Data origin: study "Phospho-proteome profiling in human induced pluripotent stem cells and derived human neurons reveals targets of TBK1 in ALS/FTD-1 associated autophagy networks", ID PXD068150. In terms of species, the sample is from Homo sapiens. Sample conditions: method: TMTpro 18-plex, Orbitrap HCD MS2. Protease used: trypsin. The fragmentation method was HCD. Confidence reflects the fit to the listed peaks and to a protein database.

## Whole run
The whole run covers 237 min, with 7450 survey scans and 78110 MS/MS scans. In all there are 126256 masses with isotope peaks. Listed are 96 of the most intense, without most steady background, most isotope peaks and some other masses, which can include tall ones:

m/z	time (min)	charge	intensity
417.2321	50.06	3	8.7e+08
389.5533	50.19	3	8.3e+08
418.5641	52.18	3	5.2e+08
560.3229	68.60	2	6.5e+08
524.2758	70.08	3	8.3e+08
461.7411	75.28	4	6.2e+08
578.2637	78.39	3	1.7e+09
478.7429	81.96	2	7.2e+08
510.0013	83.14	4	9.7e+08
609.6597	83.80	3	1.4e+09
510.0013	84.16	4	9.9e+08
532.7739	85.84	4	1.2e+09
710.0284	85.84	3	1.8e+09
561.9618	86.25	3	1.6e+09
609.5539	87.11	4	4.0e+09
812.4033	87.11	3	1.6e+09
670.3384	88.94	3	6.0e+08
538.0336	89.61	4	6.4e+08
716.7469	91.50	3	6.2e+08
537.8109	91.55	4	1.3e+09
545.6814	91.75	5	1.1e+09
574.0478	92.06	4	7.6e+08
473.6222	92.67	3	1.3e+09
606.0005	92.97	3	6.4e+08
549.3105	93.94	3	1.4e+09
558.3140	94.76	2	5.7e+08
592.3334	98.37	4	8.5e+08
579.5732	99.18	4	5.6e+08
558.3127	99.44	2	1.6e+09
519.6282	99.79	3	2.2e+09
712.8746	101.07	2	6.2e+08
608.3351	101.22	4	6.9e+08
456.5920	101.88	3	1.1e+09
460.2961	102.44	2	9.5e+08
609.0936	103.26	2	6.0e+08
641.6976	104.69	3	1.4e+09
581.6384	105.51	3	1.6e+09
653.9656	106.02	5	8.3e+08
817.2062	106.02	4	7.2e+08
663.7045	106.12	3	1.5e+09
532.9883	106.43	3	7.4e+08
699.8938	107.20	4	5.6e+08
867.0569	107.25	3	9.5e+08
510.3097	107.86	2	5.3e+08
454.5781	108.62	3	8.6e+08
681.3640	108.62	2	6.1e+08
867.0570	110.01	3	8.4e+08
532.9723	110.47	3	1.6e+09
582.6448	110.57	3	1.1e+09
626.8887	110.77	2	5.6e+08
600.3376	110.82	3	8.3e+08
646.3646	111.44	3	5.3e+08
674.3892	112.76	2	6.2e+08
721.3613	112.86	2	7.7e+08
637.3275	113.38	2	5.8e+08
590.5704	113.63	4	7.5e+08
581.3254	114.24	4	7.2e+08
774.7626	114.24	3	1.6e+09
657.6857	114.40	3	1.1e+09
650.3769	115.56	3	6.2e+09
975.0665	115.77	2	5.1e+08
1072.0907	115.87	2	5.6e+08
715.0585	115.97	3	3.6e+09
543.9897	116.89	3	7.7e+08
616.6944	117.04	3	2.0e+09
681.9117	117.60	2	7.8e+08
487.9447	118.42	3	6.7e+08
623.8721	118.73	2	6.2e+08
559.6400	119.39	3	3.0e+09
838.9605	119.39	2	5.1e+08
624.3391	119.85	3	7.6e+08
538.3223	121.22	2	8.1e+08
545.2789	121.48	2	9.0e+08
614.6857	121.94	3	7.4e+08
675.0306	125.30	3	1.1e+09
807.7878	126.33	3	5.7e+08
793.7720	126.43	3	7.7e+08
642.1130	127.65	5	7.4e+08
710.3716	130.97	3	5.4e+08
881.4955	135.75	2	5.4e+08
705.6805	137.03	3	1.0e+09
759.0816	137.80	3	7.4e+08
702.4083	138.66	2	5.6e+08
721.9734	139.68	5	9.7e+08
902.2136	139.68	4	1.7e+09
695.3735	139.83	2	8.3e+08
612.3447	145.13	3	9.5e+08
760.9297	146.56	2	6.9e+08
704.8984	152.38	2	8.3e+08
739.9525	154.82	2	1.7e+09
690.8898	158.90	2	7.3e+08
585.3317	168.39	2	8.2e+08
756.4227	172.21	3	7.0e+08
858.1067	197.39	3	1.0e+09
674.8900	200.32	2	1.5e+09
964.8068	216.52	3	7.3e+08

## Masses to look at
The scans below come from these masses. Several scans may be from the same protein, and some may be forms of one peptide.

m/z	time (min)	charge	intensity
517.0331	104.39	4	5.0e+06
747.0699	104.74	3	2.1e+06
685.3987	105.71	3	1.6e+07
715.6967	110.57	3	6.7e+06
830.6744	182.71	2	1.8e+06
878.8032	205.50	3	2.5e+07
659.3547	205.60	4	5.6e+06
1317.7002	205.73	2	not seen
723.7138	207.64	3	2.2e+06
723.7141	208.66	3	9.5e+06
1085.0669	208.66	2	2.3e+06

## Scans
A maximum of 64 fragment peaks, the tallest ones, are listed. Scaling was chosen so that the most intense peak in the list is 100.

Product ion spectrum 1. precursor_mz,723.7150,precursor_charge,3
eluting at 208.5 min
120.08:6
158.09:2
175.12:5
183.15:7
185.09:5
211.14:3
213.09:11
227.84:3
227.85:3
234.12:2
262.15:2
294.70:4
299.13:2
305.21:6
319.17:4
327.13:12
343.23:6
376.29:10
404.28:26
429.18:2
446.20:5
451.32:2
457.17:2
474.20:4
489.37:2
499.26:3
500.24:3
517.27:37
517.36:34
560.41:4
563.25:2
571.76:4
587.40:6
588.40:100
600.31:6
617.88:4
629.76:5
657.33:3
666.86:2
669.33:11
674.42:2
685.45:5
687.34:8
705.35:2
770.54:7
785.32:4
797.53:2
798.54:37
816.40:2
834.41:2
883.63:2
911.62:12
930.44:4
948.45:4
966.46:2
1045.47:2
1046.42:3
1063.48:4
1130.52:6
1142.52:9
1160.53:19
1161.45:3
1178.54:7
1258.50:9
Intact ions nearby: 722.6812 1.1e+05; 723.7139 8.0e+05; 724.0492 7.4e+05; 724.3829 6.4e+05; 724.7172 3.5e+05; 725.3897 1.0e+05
First choice: (tmtpro)-VLAPILPDNFST(ph)PTGSR
Posterior probability: 90%
Other contenders: (tmtpro)-VLAPILPDNFS(ph)TPTGSR (5%)
Peak labels under the best match:
120.08: Imm-F
158.09: y1-NH3
175.12: y1
183.15: int PI-CO
185.09: int PD-CO
211.14: int PI
213.09: int PD
262.15: y2
305.21: intact tag
319.17: y3
327.13: int PDN
376.29: a1
404.28: b1
474.20: int PDNF
489.37: a2
499.26: y5-H2O
500.24: y5-NH3
517.27: y5
517.36: b2
560.41: a3
588.40: b3
600.31: y6-H3PO4
629.76: y11 2+
685.45: b4
687.34: y7-H3PO4
770.54: a5
785.32: y7
798.54: b5
834.41: y8-H3PO4
883.63: a6
911.62: b6
948.45: y9-H3PO4
1046.42: y9
1063.48: y10-H3PO4
1160.53: y11-H3PO4
1161.45: y10
1258.50: y11

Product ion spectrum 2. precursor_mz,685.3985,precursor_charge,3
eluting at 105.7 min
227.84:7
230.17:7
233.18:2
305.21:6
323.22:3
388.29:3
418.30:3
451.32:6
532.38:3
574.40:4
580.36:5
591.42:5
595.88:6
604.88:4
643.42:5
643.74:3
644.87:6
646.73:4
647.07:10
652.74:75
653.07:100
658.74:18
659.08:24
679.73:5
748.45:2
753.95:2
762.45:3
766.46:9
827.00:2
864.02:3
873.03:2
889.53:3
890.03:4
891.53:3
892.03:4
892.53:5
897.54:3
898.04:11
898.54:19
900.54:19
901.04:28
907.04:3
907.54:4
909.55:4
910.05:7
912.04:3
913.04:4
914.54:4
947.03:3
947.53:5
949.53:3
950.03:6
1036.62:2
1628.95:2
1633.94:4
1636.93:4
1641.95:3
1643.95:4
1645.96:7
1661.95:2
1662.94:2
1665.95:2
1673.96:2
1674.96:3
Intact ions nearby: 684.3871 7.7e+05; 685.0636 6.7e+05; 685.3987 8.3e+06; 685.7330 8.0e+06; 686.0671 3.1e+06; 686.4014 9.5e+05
First choice: (tmtpro)-LRS(ph)K(tmtpro)DSVEK(tmtpro)
Posterior probability: 99%
Other contenders: none in contention
Peak labels:
305.21: intact tag
418.30: b1
451.32: y1
574.40: b2
580.36: y2
595.88: b5-H3PO4 2+
643.42: b3-H3PO4
644.87: b5 2+
652.74: parent-H3PO4 3+
653.07: parent-H3PO4 3+ isotope
679.73: parent-NH3 3+
748.45: y4-H2O
766.46: y4

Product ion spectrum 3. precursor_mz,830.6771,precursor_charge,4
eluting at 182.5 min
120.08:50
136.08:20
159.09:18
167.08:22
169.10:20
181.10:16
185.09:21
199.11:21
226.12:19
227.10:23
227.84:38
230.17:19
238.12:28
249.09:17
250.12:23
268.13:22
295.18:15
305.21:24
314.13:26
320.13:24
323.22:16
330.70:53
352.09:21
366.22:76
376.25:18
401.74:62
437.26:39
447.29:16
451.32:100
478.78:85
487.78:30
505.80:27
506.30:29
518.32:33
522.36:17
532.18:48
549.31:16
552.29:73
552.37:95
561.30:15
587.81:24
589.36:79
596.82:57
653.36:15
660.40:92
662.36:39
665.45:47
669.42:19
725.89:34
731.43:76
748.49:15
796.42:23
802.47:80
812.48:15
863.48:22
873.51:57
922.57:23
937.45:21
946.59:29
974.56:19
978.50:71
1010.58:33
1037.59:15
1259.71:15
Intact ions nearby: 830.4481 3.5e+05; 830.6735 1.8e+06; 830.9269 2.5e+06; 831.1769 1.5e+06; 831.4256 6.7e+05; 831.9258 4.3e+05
First choice: (tmtpro)-AAAAAAAATM(ox)ALAAPSS(ph)PTPESPTM(ox)LTK(tmtpro)
Posterior probability: 60%
Other contenders: (tmtpro)-AAAAAAAATM(ox)ALAAPSSPT(ph)PESPTM(ox)LTK(tmtpro) (20%); (tmtpro)-AAAAAAAATM(ox)ALAAPS(ph)SPTPESPTM(ox)LTK(tmtpro) (15%)
Peak labels under the best match:
305.21: intact tag
314.13: int PES
320.13: int ATM(ox)
352.09: int PSS(ph)
376.25: b1
447.29: b2
451.32: y1
505.80: y6 2+
506.30: y6 2+ isotope
518.32: b3
549.31: y7 2+
552.37: y2
589.36: b4
653.36: y9-H2O 2+
660.40: b5
662.36: y9 2+
665.45: y3
731.43: b6
748.49: y4-CH4SO
802.47: b7
812.48: y4
873.51: b8
946.59: y6-CH4SO
974.56: b9
1010.58: y6
1259.71: y9-CH4SO

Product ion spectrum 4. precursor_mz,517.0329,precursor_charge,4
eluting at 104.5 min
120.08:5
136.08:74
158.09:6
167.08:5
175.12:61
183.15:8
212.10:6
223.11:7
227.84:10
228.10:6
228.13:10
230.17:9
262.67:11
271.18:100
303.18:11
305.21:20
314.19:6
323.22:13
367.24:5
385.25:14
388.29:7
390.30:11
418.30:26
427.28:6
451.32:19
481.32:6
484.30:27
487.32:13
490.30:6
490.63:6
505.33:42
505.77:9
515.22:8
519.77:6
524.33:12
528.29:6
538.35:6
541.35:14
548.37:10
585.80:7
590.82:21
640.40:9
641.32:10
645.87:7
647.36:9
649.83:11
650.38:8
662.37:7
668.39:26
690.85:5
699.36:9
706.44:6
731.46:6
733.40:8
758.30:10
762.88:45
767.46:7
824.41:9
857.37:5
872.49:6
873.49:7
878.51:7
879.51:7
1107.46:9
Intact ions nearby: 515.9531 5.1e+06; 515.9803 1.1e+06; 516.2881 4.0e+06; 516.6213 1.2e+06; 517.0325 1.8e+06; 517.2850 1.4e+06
First choice: (tmtpro)-ISYVQDENRDPIRR
Posterior probability: 99%
Other contenders: none in contention
Peak labels:
136.08: Imm-Y
158.09: y1-NH3
175.12: y1
228.13: int VQ
262.67: y4-NH3 2+
271.18: y4 2+
305.21: intact tag
314.19: y2-NH3
367.24: int PIR
390.30: a1
418.30: b1
427.28: y3-NH3
487.32: b2-H2O
505.33: b2
515.22: int DENR
519.77: y8-NH3 2+
524.33: y4-NH3
528.29: y8 2+
541.35: y4
585.80: y9 2+
640.40: a3
641.32: y10-NH3 2+
649.83: y10 2+
650.38: b3-H2O
668.39: b3
690.85: y11-NH3 2+
699.36: y11 2+
762.88: b10 2+
767.46: b4
824.41: y13 2+

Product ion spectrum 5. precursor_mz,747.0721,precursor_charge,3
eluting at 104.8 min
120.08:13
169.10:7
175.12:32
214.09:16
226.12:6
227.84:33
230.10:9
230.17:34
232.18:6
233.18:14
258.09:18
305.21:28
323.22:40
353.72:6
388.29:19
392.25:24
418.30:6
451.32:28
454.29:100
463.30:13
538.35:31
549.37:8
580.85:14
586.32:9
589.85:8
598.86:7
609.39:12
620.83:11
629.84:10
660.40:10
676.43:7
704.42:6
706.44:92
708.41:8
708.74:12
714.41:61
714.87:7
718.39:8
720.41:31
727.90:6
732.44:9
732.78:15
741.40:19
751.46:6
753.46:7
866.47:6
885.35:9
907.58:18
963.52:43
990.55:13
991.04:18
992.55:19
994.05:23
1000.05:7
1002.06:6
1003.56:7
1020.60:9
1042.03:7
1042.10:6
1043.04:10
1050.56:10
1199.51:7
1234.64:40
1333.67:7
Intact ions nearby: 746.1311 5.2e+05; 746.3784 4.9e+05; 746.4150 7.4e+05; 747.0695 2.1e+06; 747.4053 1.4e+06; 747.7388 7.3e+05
First choice: (tmtpro)-SK(tmtpro)T(ph)PSSPC(cam)PASK(tmtpro)
Posterior probability: 95%
Other contenders: none in contention
Peak labels:
169.10: int PA
230.10: int PC(cam)-CO
258.09: int PC(cam)
305.21: intact tag
353.72: y4 2+
392.25: b1
451.32: y1
454.29: b3-H3PO4 2+
538.35: y2
586.32: b5-H2O 2+
589.85: b6-H3PO4 2+
609.39: y3
629.84: b6-H2O 2+
706.44: y4
714.41: parent-H3PO4 3+
718.39: b8-H3PO4 2+
741.40: parent-NH3 3+
866.47: y5
907.58: b3-H3PO4
963.52: y6
1050.56: y7
1234.64: y9

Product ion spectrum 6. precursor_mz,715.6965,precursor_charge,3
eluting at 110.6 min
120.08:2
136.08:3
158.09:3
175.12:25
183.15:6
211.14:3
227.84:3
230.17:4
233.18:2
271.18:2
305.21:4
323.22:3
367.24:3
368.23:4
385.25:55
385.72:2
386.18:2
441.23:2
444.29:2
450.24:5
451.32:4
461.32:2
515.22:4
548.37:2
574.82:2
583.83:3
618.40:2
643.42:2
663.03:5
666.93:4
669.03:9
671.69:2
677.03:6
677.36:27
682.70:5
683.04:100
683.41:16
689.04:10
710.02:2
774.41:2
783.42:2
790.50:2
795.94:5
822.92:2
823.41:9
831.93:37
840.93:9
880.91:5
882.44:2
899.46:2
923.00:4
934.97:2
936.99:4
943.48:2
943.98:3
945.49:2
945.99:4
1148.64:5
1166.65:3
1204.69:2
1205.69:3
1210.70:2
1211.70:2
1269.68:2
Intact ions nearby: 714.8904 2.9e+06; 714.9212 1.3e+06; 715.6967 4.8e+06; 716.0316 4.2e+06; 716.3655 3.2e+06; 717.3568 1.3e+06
First choice: (tmtpro)-RIS(ph)YVQDENRDPIR
Posterior probability: 99%
Other contenders: none in contention
Peak labels:
136.08: Imm-Y
158.09: y1-NH3
175.12: y1
183.15: int PI-CO
211.14: int PI
271.18: y2-NH3
305.21: intact tag
367.24: y3-H2O
368.23: y3-NH3
385.25: y3
385.72: y6 2+
386.18: int NRD
441.23: y7-H2O 2+
450.24: y7 2+
461.32: b1
515.22: int DENR
574.82: b7-H3PO4 2+
643.42: b3-H3PO4
683.04: parent-H3PO4 3+
710.02: parent-NH3 3+
774.41: b10-H3PO4 2+
831.93: b11-H3PO4 2+
880.91: b11 2+
882.44: y7-NH3
899.46: y7
936.99: b13-H3PO4 2+
1148.64: b7-H3PO4

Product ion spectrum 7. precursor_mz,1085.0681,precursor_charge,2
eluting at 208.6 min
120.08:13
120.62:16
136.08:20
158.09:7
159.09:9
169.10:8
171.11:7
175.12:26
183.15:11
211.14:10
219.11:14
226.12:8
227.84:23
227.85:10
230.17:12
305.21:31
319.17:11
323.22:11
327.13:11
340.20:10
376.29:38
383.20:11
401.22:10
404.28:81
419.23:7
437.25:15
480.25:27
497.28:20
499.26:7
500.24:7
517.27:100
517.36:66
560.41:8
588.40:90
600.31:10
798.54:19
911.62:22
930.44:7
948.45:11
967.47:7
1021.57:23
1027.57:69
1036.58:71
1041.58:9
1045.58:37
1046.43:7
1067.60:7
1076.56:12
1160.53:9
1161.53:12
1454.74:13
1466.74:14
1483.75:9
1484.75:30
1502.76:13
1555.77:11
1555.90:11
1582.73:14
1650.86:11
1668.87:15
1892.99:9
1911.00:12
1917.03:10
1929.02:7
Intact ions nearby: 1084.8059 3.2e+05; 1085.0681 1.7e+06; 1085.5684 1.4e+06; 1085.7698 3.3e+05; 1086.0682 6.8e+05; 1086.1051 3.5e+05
Same neutral mass as scan 1, at another charge and at about the same time. Recurring here: scan 1's b2, b3, b5, b6, y1, y3, y5 and y9.
First choice: (tmtpro)-VLAPILPDNFST(ph)PTGSR
Posterior probability: 95%
Other contenders: (tmtpro)-VLAPILPDNFS(ph)TPTGSR (5%)
Peak labels under the best match:
120.08: Imm-F
158.09: y1-NH3
169.10: int AP
175.12: y1
183.15: int PI-CO
211.14: int PI
305.21: intact tag
319.17: y3
327.13: int PDN
376.29: a1
404.28: b1
499.26: y5-H2O
500.24: y5-NH3
517.27: y5
517.36: b2
560.41: a3
588.40: b3
600.31: y6-H3PO4
798.54: b5
911.62: b6
948.45: y9-H3PO4
1046.43: y9
1076.56: parent-NH3 2+
1160.53: y11-H3PO4
1161.53: y11-H3PO4 isotope
1483.75: y14-H3PO4

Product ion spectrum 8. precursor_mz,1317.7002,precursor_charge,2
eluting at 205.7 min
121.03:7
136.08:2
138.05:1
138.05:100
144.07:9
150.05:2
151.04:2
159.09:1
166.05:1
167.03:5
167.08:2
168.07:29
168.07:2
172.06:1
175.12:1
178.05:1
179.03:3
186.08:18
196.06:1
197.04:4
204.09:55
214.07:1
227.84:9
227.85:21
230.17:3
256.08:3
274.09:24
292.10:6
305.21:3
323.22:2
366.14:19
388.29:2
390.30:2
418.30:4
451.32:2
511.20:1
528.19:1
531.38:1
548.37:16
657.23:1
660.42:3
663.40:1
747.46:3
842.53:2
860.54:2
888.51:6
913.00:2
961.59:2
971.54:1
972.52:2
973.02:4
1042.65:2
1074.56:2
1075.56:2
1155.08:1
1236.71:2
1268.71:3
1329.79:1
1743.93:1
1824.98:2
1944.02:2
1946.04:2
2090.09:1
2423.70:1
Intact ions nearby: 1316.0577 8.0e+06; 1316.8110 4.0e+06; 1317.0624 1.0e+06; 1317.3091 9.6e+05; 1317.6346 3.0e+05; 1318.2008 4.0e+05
First choice: (tmtpro)-ILESITVSSLM(ox)AT(ph)PQDPK(tmtpro)
Posterior probability: 55%
Other contenders: (tmtpro)-ILESITVS(ph)SLM(ox)ATPQDPK(tmtpro) (15%); (tmtpro)-ILESITVSS(ph)LM(ox)ATPQDPK(tmtpro) (15%)
Peak labels under the best match:
305.21: intact tag
390.30: a1
418.30: b1
451.32: y1
531.38: b2
548.37: y2
660.42: b3
663.40: y3
747.46: b4
842.53: b5-H2O
860.54: b5
888.51: y5
961.59: b6
971.54: y6-H3PO4
1042.65: b7-H2O
1268.71: parent-H3PO4 2+
1329.79: b10-H2O

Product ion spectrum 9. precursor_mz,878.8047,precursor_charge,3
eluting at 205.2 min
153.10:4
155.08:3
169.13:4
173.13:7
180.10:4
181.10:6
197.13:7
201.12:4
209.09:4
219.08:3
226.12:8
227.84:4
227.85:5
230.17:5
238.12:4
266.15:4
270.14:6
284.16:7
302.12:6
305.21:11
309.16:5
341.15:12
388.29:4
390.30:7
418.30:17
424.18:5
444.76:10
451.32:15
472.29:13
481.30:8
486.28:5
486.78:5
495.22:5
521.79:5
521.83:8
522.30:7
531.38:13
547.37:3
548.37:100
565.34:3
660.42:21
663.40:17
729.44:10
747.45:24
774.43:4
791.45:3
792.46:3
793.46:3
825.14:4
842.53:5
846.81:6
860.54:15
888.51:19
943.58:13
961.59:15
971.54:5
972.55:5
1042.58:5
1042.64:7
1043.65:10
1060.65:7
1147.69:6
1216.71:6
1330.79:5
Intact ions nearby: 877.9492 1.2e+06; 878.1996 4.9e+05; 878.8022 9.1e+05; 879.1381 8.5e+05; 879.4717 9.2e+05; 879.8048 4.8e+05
First choice: (tmtpro)-ILESITVSSLM(ox)AT(ph)PQDPK(tmtpro)
Posterior probability: 99%
Other contenders: none in contention
Peak labels:
173.13: int SI-CO
201.12: int SI
219.08: int M(ox)A
226.12: int PQ
305.21: intact tag
341.15: int PQD
390.30: a1
418.30: b1
444.76: y5 2+
451.32: y1
486.28: y6-H3PO4 2+
486.78: y6-H3PO4 2+ isotope
521.79: y7-H3PO4 2+
522.30: y7-H3PO4 2+ isotope
531.38: b2
548.37: y2
660.42: b3
663.40: y3
729.44: b4-H2O
747.45: b4
774.43: y4-NH3
791.45: y4
792.46: y4 isotope
842.53: b5-H2O
860.54: b5
888.51: y5
943.58: b6-H2O
961.59: b6
971.54: y6-H3PO4
972.55: y6-H3PO4 isotope
1042.58: y7-H3PO4
1042.64: b7-H2O
1060.65: b7
1147.69: b8
1216.71: b9-H2O

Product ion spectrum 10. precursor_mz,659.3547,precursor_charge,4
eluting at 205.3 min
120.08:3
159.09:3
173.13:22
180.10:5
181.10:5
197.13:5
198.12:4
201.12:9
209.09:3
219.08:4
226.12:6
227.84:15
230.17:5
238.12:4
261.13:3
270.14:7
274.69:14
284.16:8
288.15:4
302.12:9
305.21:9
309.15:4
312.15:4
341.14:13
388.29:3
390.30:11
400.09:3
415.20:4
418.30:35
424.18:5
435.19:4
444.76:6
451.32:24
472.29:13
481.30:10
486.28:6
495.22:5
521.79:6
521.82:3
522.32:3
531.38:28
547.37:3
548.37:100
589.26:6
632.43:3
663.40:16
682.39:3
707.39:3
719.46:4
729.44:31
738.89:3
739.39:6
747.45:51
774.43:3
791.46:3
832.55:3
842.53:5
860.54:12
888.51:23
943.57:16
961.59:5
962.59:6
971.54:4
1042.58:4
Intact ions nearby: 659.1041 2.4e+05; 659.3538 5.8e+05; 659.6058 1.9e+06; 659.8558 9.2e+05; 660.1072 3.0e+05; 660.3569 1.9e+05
The same neutral mass as scan 9, in a different charge state and at about the same time. The peaks in common include that scan's b5, b6, y1, y2, y3, y4, y5 and y5 2+.
First choice: (tmtpro)-ILESITVSSLM(ox)AT(ph)PQDPK(tmtpro)
Posterior probability: 99%
Other contenders: none in contention
Peak labels:
173.13: int SI-CO
198.12: int PQ-CO
201.12: int SI
219.08: int M(ox)A
226.12: int PQ
261.13: int LM(ox)
270.14: int TVS-H2O
274.69: y2 2+
288.15: int TVS
305.21: intact tag
341.14: int PQD
390.30: a1
400.09: int M(ox)AT(ph)
418.30: b1
435.19: int SSLM(ox)
444.76: y5 2+
451.32: y1
486.28: y6-H3PO4 2+
521.79: y7-H3PO4 2+
531.38: b2
548.37: y2
632.43: a3
663.40: y3
719.46: a4
729.44: b4-H2O
738.89: y11-H3PO4 2+
739.39: y11-H3PO4 2+ isotope
747.45: b4
774.43: y4-NH3
791.46: y4
832.55: a5
842.53: b5-H2O
860.54: b5
888.51: y5
943.57: b6-H2O
961.59: b6
962.59: b6 isotope
971.54: y6-H3PO4
1042.58: y7-H3PO4

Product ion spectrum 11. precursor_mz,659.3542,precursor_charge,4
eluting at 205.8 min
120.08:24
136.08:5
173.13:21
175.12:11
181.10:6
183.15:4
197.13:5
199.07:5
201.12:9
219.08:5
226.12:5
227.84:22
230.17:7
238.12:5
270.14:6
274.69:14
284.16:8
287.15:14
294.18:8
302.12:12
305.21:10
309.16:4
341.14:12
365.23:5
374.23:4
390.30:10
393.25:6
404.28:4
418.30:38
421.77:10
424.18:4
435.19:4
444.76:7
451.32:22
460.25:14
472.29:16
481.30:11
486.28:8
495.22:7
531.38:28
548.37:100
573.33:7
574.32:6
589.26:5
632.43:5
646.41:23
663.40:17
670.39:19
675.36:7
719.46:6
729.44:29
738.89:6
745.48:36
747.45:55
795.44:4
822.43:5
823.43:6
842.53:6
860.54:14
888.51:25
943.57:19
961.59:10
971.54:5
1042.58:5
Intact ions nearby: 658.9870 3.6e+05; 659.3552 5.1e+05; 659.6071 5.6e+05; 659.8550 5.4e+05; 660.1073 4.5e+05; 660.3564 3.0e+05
Same precursor as scan 10. The peaks in common include scan 10's b5, b6, y1, y2, y2 2+, y3, y5 and y5 2+.
First choice: (tmtpro)-ILESITVSSLM(ox)AT(ph)PQDPK(tmtpro)
Posterior probability: 95%
Other contenders: none in contention
Peak labels:
173.13: int SI-CO
201.12: int SI
219.08: int M(ox)A
226.12: int PQ
274.69: y2 2+
305.21: intact tag
341.14: int PQD
390.30: a1
418.30: b1
435.19: int SSLM(ox)
444.76: y5 2+
451.32: y1
486.28: y6-H3PO4 2+
531.38: b2
548.37: y2
632.43: a3
663.40: y3
719.46: a4
729.44: b4-H2O
738.89: y11-H3PO4 2+
747.45: b4
842.53: b5-H2O
860.54: b5
888.51: y5
943.57: b6-H2O
961.59: b6
971.54: y6-H3PO4
1042.58: y7-H3PO4

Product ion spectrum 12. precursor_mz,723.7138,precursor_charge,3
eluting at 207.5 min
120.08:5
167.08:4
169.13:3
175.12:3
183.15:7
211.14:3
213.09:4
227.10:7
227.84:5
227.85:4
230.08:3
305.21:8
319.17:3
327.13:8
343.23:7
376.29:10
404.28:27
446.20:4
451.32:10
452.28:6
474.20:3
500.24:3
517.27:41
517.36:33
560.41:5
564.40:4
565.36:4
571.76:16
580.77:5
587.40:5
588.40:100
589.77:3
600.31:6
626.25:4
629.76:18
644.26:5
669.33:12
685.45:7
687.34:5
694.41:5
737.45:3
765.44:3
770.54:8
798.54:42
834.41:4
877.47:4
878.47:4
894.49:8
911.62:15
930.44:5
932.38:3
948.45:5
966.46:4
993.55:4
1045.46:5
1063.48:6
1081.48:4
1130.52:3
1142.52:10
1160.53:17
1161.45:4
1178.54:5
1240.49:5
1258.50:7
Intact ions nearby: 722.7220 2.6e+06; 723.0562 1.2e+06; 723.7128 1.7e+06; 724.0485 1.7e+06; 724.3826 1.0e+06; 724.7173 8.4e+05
The same neutral mass as scan 7, at another charge. Recurring here: scan 7's b1, b2, b3, b5, b6, y1, y3 and y5.
First choice: (tmtpro)-VLAPILPDNFST(ph)PTGSR
Posterior probability: 95%
Other contenders: none in contention
Peak labels:
120.08: Imm-F
175.12: y1
183.15: int PI-CO
211.14: int PI
213.09: int PD
230.08: int DN
305.21: intact tag
319.17: y3
327.13: int PDN
376.29: a1
404.28: b1
474.20: int PDNF
500.24: y5-NH3
517.27: y5
517.36: b2
560.41: a3
580.77: y11-H3PO4 2+
588.40: b3
600.31: y6-H3PO4
629.76: y11 2+
685.45: b4
687.34: y7-H3PO4
770.54: a5
798.54: b5
834.41: y8-H3PO4
911.62: b6
932.38: y8
948.45: y9-H3PO4
1063.48: y10-H3PO4
1160.53: y11-H3PO4
1161.45: y10
1240.49: y11-H2O
1258.50: y11

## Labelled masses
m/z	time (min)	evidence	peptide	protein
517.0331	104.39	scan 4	(tmtpro)-ISYVQDENRDPIRR	INCENP
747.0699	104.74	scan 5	(tmtpro)-SK(tmtpro)T(ph)PSSPC(cam)PASK(tmtpro)	INCENP
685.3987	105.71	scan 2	(tmtpro)-LRS(ph)K(tmtpro)DSVEK(tmtpro)	INCENP
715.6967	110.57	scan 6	(tmtpro)-RIS(ph)YVQDENRDPIR	INCENP
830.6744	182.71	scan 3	(tmtpro)-AAAAAAAATM(ox)ALAAPSS(ph)PTPESPTM(ox)LTK(tmtpro) (site uncertain)	INCENP
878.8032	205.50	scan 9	(tmtpro)-ILESITVSSLM(ox)AT(ph)PQDPK(tmtpro)	INCENP
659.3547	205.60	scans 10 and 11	(tmtpro)-ILESITVSSLM(ox)AT(ph)PQDPK(tmtpro)	INCENP
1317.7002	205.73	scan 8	(tmtpro)-ILESITVSSLM(ox)AT(ph)PQDPK(tmtpro) (site uncertain)	INCENP
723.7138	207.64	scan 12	(tmtpro)-VLAPILPDNFST(ph)PTGSR	INCENP
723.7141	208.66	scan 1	(tmtpro)-VLAPILPDNFST(ph)PTGSR (site uncertain)	INCENP
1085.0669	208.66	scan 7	(tmtpro)-VLAPILPDNFST(ph)PTGSR (site uncertain)	INCENP

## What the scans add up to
- Scans 1, 2, 3, 4, 5, 6, 7, 8, 9, 10, 11 and 12: 7 peptides of Inner centromere protein (INCENP, Q9NQS7). These scans cover residues 70-84, 101-109, 127-154, 227-244, 281-297 and 476-487 of its 918 residues.